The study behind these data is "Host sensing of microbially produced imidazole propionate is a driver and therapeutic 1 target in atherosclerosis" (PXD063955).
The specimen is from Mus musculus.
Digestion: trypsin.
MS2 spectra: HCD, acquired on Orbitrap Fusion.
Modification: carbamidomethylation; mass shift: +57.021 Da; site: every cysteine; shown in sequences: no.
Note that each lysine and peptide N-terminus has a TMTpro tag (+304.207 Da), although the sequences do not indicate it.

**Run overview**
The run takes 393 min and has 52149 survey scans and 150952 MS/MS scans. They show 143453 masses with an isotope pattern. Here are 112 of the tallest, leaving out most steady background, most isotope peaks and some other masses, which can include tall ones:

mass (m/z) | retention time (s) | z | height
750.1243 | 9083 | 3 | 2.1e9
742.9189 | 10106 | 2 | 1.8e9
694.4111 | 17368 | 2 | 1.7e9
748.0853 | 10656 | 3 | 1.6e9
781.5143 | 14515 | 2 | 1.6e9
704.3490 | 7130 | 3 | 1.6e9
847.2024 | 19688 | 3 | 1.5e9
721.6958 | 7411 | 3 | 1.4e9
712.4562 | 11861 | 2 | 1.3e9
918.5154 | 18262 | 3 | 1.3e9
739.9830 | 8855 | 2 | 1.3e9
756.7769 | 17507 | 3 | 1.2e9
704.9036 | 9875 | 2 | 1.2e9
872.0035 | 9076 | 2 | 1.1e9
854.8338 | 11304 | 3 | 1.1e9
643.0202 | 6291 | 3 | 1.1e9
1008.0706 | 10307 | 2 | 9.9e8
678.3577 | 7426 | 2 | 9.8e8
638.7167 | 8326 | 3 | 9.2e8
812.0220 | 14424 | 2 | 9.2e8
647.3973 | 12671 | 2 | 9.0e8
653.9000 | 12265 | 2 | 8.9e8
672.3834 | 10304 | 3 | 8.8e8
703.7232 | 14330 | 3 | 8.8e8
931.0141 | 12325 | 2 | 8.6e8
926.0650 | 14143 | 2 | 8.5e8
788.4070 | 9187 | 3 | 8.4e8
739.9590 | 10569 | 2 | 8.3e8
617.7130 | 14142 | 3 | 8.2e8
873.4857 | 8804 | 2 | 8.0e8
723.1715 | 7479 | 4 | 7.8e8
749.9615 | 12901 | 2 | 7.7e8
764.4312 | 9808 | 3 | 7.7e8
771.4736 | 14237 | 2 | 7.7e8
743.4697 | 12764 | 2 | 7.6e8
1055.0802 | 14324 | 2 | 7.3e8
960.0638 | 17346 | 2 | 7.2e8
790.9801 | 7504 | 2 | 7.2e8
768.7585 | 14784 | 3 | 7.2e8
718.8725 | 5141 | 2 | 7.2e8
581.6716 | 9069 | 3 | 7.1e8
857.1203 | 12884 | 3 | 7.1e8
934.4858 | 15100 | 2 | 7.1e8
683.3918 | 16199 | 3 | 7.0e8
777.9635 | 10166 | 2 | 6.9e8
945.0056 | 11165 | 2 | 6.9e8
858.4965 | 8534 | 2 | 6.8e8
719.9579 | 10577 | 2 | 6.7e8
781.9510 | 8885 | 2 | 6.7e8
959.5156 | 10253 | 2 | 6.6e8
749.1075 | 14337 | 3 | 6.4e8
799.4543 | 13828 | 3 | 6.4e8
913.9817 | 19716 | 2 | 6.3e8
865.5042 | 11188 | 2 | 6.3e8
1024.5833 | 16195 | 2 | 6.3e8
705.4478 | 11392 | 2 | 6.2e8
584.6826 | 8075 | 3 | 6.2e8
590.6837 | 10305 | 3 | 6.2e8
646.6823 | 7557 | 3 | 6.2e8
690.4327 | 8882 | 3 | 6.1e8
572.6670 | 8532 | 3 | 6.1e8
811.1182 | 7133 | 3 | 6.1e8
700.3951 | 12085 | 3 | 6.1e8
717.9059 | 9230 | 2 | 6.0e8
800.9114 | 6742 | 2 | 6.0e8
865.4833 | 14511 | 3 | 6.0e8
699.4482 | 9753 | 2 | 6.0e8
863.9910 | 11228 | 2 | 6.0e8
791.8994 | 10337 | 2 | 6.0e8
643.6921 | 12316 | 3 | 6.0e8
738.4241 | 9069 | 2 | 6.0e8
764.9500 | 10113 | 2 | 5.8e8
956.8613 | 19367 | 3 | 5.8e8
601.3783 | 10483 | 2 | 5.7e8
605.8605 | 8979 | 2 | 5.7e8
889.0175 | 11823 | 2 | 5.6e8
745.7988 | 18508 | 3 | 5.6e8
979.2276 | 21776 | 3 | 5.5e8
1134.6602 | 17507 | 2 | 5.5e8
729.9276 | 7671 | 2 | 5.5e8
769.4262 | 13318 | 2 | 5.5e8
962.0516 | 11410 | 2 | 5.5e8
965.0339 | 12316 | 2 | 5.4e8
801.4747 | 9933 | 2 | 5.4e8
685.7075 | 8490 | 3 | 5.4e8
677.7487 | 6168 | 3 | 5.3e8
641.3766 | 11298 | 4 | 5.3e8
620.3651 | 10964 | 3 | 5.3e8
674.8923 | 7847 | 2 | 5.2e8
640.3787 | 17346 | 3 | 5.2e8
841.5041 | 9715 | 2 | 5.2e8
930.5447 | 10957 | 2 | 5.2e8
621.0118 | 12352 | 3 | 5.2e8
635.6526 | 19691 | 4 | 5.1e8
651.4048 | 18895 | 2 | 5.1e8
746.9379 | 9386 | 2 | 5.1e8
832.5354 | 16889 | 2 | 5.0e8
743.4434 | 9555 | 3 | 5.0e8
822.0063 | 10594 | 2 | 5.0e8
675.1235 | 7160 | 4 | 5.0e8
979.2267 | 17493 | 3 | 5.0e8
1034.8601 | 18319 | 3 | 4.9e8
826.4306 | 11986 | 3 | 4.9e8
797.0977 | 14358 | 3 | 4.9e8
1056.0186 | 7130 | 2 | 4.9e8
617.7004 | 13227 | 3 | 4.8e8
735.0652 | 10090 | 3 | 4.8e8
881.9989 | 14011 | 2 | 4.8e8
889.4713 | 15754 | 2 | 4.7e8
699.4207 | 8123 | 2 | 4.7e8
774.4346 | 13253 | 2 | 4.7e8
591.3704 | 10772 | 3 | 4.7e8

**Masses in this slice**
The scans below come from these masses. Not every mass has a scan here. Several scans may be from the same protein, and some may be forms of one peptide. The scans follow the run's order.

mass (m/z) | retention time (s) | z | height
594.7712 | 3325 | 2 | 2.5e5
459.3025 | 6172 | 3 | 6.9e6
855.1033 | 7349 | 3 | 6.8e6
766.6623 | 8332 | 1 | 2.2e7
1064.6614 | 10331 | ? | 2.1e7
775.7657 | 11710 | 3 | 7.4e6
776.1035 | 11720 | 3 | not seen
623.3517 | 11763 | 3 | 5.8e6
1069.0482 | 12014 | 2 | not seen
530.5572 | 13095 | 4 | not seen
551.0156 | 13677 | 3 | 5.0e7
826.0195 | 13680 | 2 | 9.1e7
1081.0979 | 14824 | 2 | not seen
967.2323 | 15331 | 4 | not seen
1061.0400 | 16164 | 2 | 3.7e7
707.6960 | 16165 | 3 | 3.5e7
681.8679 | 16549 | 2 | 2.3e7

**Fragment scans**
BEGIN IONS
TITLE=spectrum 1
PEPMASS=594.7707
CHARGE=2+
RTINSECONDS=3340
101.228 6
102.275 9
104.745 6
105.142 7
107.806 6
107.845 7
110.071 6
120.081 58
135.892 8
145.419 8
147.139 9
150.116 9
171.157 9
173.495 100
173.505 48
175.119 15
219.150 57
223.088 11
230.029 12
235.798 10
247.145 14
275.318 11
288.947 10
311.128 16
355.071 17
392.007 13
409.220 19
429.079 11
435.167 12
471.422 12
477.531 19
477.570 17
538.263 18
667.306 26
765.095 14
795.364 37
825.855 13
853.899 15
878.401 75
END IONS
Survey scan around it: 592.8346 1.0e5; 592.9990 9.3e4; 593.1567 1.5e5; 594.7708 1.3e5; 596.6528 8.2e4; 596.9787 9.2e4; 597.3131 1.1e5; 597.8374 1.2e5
Suggested sequence: not identified

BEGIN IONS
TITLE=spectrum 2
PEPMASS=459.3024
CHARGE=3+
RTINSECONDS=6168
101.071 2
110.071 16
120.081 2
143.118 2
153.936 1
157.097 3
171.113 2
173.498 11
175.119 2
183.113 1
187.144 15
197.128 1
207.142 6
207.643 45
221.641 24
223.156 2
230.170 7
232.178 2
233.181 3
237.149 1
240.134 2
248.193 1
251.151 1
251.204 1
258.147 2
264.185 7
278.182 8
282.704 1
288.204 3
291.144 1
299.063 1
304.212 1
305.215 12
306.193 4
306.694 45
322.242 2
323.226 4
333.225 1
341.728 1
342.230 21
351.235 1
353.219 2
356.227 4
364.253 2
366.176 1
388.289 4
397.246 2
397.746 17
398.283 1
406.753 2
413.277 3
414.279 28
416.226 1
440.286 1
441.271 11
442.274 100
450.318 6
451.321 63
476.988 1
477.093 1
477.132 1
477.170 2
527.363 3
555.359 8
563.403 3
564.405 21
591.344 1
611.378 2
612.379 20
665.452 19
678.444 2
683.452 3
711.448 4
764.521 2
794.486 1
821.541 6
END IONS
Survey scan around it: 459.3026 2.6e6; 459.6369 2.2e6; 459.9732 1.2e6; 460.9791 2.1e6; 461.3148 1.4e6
Suggested sequence: HIGVTIK (98%)
What each peak is: 451.321 = y(1) | 564.405 = y(2) | 282.704 = y(2)++ | 665.452 = y(3) | 764.521 = y(4) | 821.541 = y(5) | 442.274 = b(1) | 221.641 = b(1)++ | 555.359 = b(2) | 278.182 = b(2)++ | 612.379 = b(3) | 306.694 = b(3)++ | 711.448 = b(4) | 356.227 = b(4)++ | 406.753 = b(5)++ | 794.486 = b(5)-H2O | 397.746 = b(5)-H2O++ | 414.279 = a(1) | 527.363 = a(2) | 683.452 = a(4) | 143.118 = internal IG-CO | 157.097 = internal GV | 171.113 = internal IG | 240.134 = internal GVT-H2O | 258.147 = internal GVT | 110.071 = Imm-H | 305.215 = whole tag

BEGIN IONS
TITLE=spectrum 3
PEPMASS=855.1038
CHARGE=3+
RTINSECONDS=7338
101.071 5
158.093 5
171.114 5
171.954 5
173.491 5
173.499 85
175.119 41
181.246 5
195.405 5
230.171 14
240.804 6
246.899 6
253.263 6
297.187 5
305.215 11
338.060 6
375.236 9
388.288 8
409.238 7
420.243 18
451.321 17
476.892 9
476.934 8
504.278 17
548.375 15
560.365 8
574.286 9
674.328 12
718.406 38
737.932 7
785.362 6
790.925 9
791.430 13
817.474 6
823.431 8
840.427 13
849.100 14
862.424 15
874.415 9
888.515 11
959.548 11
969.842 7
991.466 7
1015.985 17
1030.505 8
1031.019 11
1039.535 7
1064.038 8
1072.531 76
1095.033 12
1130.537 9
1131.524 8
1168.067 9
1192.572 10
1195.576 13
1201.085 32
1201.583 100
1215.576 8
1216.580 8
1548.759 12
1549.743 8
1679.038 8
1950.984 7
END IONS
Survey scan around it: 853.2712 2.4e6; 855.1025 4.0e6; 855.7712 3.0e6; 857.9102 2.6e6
Suggested sequence: DLGQVAAQEAEREGATEETVR (99%)
What each peak is: 175.119 = y(1) | 375.236 = y(3) | 504.278 = y(4) | 862.424 = y(8) | 991.466 = y(9) | 574.286 = y(10)++ | 674.328 = y(12)++ | 1015.985 = y(19)++ | 1072.531 = y(20)++ | 420.243 = b(1) | 718.406 = b(4) | 817.474 = b(5) | 888.515 = b(6) | 959.548 = b(7) | 1030.505 = b(17)++ | 1095.033 = b(18)++ | 158.093 = y(1)-NH3 | 1130.537 = y(10)-NH3 | 849.100 = parent-H2O+++ | 101.071 = Imm-Q | 305.215 = whole tag

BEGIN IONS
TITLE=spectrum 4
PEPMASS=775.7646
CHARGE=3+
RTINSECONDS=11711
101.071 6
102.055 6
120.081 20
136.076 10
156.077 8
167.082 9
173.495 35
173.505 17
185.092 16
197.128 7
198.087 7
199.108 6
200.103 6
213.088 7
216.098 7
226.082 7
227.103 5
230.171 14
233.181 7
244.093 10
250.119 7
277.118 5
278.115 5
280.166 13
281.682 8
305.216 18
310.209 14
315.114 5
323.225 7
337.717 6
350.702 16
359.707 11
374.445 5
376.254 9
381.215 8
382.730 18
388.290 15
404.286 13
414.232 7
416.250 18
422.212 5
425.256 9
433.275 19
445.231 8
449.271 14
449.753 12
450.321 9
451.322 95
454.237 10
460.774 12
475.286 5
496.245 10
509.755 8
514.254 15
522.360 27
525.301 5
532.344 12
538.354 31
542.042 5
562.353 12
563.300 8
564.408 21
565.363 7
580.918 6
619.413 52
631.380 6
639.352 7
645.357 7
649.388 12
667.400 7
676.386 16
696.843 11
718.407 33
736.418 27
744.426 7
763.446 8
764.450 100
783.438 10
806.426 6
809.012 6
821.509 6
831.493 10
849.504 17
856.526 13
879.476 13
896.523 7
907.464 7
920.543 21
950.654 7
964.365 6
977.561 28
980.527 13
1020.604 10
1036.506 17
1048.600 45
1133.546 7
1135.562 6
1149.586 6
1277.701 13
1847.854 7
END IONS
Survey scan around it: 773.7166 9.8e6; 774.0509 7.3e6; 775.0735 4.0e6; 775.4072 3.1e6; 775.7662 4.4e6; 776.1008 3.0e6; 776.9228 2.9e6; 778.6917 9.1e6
Suggested sequence: SGLSSLAGAPSLTDPESK (99%)
What each peak is: 451.322 = y(1) | 538.354 = y(2) | 667.400 = y(3) | 764.450 = y(4) | 382.730 = y(4)++ | 879.476 = y(5) | 980.527 = y(6) | 1277.701 = y(9) | 639.352 = y(9)++ | 645.357 = y(17)+++ | 449.271 = b(2) | 562.353 = b(3) | 649.388 = b(4) | 736.418 = b(5) | 849.504 = b(6) | 920.543 = b(7) | 977.561 = b(8) | 1048.600 = b(9) | 631.380 = b(4)-H2O | 718.407 = b(5)-H2O | 831.493 = b(6)-H2O | 821.509 = a(6) | 1020.604 = a(9) | 200.103 = internal AGA | 514.254 = internal PSLTD | 102.055 = Imm-E | 305.216 = whole tag

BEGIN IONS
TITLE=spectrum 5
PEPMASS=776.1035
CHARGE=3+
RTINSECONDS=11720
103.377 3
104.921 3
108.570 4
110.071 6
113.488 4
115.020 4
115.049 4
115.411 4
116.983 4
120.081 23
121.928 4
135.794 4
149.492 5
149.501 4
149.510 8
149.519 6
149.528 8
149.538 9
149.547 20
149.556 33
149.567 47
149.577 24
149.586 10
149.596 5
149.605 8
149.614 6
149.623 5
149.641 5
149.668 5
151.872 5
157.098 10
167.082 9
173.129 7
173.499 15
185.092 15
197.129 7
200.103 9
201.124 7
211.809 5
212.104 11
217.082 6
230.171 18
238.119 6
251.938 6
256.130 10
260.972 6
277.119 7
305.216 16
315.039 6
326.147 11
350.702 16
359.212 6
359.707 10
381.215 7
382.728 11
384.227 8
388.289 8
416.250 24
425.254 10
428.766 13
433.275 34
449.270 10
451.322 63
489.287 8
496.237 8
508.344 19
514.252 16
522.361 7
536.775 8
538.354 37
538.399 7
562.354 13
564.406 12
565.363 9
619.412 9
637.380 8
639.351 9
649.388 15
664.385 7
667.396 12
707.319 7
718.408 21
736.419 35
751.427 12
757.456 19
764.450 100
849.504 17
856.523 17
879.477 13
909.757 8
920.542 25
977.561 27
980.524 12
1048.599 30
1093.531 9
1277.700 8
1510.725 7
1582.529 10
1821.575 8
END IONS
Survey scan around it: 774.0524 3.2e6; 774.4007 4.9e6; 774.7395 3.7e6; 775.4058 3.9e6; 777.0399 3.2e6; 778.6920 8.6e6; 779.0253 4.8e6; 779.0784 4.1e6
Suggested sequence: SGLSSLAGAPSLTDPESK selected as M+1 (99%)
What each peak is: 451.322 = y(1) | 538.354 = y(2) | 667.396 = y(3) | 764.450 = y(4) | 382.728 = y(4)++ | 879.477 = y(5) | 980.524 = y(6) | 1277.700 = y(9) | 639.351 = y(9)++ | 449.270 = b(2) | 562.354 = b(3) | 649.388 = b(4) | 736.419 = b(5) | 849.504 = b(6) | 920.542 = b(7) | 977.561 = b(8) | 1048.599 = b(9) | 718.408 = b(5)-H2O | 200.103 = internal AGA | 238.119 = internal APS-H2O | 256.130 = internal APS | 514.252 = internal PSLTD | 305.216 = whole tag

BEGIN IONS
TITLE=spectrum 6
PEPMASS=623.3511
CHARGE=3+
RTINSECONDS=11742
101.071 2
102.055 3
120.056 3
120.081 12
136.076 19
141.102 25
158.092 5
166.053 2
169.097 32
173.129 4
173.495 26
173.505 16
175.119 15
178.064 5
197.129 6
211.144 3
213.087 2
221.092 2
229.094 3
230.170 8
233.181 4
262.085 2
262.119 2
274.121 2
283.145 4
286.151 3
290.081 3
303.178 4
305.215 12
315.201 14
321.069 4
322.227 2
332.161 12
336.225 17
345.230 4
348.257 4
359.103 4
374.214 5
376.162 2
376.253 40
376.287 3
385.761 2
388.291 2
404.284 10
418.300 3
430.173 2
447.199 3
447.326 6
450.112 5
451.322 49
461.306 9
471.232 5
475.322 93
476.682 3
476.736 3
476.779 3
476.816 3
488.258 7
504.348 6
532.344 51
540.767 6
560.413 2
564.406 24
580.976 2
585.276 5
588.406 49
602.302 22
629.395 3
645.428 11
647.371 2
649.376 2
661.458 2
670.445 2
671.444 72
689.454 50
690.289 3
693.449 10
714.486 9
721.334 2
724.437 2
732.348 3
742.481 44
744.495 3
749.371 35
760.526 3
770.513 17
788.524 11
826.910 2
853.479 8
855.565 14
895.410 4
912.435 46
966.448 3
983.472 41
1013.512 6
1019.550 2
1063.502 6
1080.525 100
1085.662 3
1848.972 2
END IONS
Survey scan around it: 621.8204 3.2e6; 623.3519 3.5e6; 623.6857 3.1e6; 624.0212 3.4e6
Suggested sequence: unassigned

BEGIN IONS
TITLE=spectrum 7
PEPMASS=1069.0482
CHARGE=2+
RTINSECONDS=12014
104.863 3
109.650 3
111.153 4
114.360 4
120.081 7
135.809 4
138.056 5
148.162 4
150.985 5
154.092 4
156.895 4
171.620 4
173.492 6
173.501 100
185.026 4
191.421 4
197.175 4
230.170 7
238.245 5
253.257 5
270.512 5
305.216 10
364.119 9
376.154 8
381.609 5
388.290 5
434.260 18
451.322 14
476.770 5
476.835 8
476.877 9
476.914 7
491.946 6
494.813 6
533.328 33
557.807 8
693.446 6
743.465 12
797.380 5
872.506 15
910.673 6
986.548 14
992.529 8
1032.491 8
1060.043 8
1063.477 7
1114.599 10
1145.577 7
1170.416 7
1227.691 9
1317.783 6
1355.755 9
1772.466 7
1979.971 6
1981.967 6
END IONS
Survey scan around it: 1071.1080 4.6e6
Suggested sequence: EVPLENQLQSM(ox)EVTEA (90%)
What each peak is: 434.260 = b(1) | 533.328 = b(2) | 743.465 = b(4) | 872.506 = b(5) | 986.548 = b(6) | 1114.599 = b(7) | 1227.691 = b(8) | 1355.755 = b(9) | 1060.043 = parent-H2O++ | 364.119 = internal SM(ox)E | 376.154 = internal M(ox)EV | 305.216 = whole tag

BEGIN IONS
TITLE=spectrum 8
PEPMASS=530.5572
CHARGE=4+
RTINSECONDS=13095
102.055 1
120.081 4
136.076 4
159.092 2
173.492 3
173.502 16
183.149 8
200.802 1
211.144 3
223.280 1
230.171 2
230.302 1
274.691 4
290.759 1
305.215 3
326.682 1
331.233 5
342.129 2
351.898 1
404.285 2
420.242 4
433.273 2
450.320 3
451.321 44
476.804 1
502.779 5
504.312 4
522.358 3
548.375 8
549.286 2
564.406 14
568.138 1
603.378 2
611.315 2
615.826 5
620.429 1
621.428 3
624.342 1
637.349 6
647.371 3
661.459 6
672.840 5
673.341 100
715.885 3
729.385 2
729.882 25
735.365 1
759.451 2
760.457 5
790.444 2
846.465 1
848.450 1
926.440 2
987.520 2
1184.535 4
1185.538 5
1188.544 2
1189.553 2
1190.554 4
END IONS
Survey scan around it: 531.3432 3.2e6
Suggested sequence: DEWLRPEDLPIK (99%)
What each peak is: 451.321 = y(1) | 564.406 = y(2) | 661.459 = y(3) | 331.233 = y(3)++ | 420.242 = b(1) | 549.286 = b(2) | 735.365 = b(3) | 848.450 = b(4) | 502.779 = b(5)++ | 615.826 = b(7)++ | 673.341 = b(8)++ | 729.882 = b(9)++ | 987.520 = b(5)-NH3 | 183.149 = internal LP-CO | 211.144 = internal LP | 342.129 = internal PED | 102.055 = Imm-E | 159.092 = Imm-W | 305.215 = whole tag

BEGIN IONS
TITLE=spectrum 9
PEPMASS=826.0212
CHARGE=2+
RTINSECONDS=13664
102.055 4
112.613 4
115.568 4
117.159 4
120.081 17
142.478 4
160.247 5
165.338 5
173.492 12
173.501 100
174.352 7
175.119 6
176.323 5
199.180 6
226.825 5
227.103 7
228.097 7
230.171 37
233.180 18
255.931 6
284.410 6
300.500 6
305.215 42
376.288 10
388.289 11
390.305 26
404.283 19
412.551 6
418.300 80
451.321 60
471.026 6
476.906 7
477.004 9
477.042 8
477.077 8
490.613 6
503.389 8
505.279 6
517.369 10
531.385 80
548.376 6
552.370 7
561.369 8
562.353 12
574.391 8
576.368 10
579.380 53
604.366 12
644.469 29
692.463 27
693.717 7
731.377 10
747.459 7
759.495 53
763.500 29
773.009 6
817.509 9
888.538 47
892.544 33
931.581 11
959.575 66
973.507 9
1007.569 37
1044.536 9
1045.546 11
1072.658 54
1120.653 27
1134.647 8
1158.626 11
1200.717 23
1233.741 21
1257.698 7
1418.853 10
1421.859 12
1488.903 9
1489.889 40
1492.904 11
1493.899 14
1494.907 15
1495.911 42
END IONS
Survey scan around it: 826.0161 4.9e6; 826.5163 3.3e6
Suggested sequence: LLIDEAIQK (99%)
What each peak is: 451.321 = y(1) | 579.380 = y(2) | 692.463 = y(3) | 763.500 = y(4) | 892.544 = y(5) | 1007.569 = y(6) | 1120.653 = y(7) | 1233.741 = y(8) | 418.300 = b(1) | 531.385 = b(2) | 644.469 = b(3) | 759.495 = b(4) | 888.538 = b(5) | 959.575 = b(6) | 1072.658 = b(7) | 1200.717 = b(8) | 561.369 = y(2)-H2O | 562.353 = y(2)-NH3 | 390.305 = a(1) | 503.389 = a(2) | 931.581 = a(6) | 817.509 = parent-NH3++ | 102.055 = Imm-E | 305.215 = whole tag

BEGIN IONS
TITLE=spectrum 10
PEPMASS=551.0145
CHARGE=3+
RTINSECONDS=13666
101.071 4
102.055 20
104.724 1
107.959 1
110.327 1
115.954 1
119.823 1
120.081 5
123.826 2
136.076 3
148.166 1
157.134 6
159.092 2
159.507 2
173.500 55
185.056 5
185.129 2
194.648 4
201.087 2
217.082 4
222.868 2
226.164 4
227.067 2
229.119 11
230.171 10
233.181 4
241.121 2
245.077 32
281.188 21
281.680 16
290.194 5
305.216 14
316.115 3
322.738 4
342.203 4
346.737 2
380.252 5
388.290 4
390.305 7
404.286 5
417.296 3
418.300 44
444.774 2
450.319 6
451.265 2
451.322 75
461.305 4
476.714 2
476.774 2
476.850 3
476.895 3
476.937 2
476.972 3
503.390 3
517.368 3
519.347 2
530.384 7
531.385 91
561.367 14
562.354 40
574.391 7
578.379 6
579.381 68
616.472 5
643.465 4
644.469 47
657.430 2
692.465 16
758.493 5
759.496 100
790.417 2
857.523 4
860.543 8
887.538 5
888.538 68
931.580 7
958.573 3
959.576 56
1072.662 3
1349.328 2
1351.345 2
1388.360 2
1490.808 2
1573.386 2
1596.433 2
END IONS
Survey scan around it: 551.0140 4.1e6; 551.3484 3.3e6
Same neutral mass as scan 9, at another charge and at about the same time. The peaks in common include scan 9's b(3), b(4), b(5), b(6), b(7), y(1), y(2) and y(3).
Suggested sequence: LLIDEAIQK (99%)
What each peak is: 451.322 = y(1) | 226.164 = y(1)++ | 579.381 = y(2) | 290.194 = y(2)++ | 692.465 = y(3) | 346.737 = y(3)++ | 418.300 = b(1) | 531.385 = b(2) | 644.469 = b(3) | 759.496 = b(4) | 888.538 = b(5) | 959.576 = b(6) | 1072.662 = b(7) | 561.367 = y(2)-H2O | 562.354 = y(2)-NH3 | 281.680 = y(2)-NH3++ | 390.305 = a(1) | 503.390 = a(2) | 616.472 = a(3) | 860.543 = a(5) | 931.580 = a(6) | 157.134 = internal AI-CO | 185.129 = internal AI | 201.087 = internal EA | 217.082 = internal DE-CO | 227.067 = internal DE-H2O | 229.119 = internal ID | 245.077 = internal DE | 316.115 = internal DEA | 342.203 = internal LID | 101.071 = Imm-Q | 102.055 = Imm-E | 305.216 = whole tag

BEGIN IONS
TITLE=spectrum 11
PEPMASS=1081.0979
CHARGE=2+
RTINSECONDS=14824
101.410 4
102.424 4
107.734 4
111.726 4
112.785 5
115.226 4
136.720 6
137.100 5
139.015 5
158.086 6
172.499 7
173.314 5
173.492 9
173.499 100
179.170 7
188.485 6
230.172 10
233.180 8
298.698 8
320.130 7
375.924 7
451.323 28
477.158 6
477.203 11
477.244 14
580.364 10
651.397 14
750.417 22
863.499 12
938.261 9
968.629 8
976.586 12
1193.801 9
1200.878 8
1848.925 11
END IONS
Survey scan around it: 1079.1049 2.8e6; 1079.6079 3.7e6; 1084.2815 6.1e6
Suggested sequence: TICAILENYQAEK (99%)
What each peak is: 451.323 = y(1) | 580.364 = y(2) | 651.397 = y(3) | 750.417 = b(4) | 863.499 = b(5) | 976.586 = b(6)

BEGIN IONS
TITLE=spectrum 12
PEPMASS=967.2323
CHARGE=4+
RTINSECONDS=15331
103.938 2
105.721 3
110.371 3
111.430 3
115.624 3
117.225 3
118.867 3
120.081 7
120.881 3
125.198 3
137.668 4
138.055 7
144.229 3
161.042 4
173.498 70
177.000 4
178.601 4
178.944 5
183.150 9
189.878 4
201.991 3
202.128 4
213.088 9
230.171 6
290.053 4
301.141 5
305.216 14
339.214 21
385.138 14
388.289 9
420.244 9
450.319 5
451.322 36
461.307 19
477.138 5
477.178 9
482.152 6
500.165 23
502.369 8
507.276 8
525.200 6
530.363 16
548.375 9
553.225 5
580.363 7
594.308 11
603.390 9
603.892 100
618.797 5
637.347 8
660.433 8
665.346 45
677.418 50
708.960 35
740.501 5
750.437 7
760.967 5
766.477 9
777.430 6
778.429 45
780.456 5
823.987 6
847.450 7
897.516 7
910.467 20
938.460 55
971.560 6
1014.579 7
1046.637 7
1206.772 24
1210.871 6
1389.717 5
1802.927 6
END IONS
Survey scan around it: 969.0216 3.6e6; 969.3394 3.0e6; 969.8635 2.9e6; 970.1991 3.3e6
Suggested sequence: DSSALCPDGDDVEGDSFFDDPIPKPEK selected as M+1 (99%)
What each peak is: 451.322 = y(1) | 580.363 = y(2) | 677.418 = y(3) | 339.214 = y(3)++ | 1206.772 = y(5) | 603.892 = y(5)++ | 660.433 = y(6)++ | 708.960 = y(7)++ | 766.477 = y(8)++ | 823.987 = y(9)++ | 897.516 = y(10)++ | 1014.579 = y(12)++ | 420.244 = b(1) | 507.276 = b(2) | 594.308 = b(3) | 665.346 = b(4) | 778.429 = b(5) | 938.460 = b(6) | 637.347 = a(4) | 750.437 = a(5) | 910.467 = a(6) | 213.088 = internal PD | 385.138 = internal PDGD | 500.165 = internal PDGDD | 502.369 = internal PK-CO | 525.200 = internal FFDD | 530.363 = internal PK | 740.501 = internal PIPK | 120.081 = Imm-F | 305.216 = whole tag

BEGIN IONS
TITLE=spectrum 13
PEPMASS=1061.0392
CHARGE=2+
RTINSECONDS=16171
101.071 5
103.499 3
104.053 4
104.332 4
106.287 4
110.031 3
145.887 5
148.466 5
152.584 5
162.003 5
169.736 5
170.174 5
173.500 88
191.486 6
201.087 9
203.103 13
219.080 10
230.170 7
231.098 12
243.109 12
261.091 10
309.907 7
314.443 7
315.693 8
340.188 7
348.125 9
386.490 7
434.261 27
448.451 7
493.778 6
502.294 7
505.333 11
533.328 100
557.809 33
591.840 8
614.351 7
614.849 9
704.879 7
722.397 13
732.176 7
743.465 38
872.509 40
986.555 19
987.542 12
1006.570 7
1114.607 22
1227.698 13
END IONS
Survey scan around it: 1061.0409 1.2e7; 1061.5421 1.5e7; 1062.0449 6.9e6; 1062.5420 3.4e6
Relative to scan 7, the neutral mass is about 16.02 Da lighter. The peaks in common include scan 7's b(1), b(2), b(4), b(5), b(6), b(7) and b(8).
Suggested sequence: EVPLENQLQSMEVTEA (90%)
What each peak is: 434.261 = b(1) | 533.328 = b(2) | 743.465 = b(4) | 872.509 = b(5) | 986.555 = b(6) | 1114.607 = b(7) | 1227.698 = b(8) | 201.087 = y(2)-H2O | 505.333 = a(2) | 203.103 = internal TE-CO | 219.080 = internal SM | 231.098 = internal TE | 243.109 = internal NQ | 261.091 = internal ME | 340.188 = internal PLE | 348.125 = internal SME | 101.071 = Imm-Q | 104.053 = Imm-M

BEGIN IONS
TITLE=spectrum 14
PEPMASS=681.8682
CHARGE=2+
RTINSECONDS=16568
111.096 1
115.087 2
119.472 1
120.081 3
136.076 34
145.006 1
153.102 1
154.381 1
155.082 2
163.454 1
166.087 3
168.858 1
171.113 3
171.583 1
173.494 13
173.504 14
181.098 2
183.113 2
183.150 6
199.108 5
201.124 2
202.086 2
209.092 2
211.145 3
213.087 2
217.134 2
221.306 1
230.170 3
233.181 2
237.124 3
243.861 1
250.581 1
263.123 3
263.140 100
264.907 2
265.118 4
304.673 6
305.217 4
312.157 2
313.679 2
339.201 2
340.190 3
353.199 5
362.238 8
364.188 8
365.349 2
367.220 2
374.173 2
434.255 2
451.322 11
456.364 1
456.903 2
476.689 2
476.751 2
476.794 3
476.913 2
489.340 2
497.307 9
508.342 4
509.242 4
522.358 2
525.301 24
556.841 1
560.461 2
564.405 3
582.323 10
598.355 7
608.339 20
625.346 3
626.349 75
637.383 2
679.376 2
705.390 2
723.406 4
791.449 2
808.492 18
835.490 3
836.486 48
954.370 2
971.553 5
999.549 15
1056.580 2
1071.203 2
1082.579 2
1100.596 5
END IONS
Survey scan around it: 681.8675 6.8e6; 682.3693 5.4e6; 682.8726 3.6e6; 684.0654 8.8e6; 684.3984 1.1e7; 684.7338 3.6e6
Suggested sequence: GYTPIYTPF (99%)
What each peak is: 166.087 = y(1) | 263.140 = y(2) | 364.188 = y(3) | 362.238 = b(1) | 525.301 = b(2) | 626.349 = b(3) | 723.406 = b(4) | 836.486 = b(5) | 999.549 = b(6) | 1100.596 = b(7) | 509.242 = y(4)-H2O | 608.339 = b(3)-H2O | 705.390 = b(4)-H2O | 1082.579 = b(7)-H2O | 497.307 = a(2) | 598.355 = a(3) | 808.492 = a(5) | 971.553 = a(6) | 171.113 = internal TP-CO | 181.098 = internal TP-H2O | 183.150 = internal PI-CO | 199.108 = internal TP | 211.145 = internal PI | 237.124 = internal YT-CO | 265.118 = internal YT | 120.081 = Imm-F | 136.076 = Imm-Y | 305.217 = whole tag

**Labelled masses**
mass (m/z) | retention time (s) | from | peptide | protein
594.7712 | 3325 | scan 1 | unlabelled | -
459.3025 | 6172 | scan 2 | HIGVTIK | Nfix
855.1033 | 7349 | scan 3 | DLGQVAAQEAEREGATEETVR | Mri1
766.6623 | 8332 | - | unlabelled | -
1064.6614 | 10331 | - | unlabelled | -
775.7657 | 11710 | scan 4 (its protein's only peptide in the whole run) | SGLSSLAGAPSLTDPESK | Cep43 (rests on one peptide)
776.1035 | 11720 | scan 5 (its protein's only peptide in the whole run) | SGLSSLAGAPSLTDPESK selected as M+1 | Cep43 (rests on one peptide)
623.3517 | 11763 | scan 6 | unlabelled | -
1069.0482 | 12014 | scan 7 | EVPLENQLQSM(ox)EVTEA | Sars1
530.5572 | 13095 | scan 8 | DEWLRPEDLPIK | Sars1
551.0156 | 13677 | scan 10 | LLIDEAIQK | Sars1
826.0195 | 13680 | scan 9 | LLIDEAIQK | Sars1
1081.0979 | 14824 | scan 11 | TICAILENYQAEK | Sars1
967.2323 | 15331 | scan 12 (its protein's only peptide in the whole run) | DSSALCPDGDDVEGDSFFDDPIPKPEK selected as M+1 | Cep43 (rests on one peptide)
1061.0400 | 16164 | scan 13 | EVPLENQLQSMEVTEA | Sars1
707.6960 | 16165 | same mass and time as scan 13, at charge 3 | EVPLENQLQSMEVTEA | Sars1
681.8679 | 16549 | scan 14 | GYTPIYTPF | Sars1

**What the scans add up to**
- Scans 4, 5 and 12: 2 peptides of Centrosomal protein 43 (Cep43, Q66JX5). These scans cover residues 239-265 and 291-308 of its 399 residues.
- Scans 7, 8, 9, 10, 11, 13 and 14: 5 peptides of Serine--tRNA ligase, cytoplasmic (Sars1, P26638). These scans cover residues 108-116, 219-227, 282-293, 436-448 and 497-512 of its 512 residues.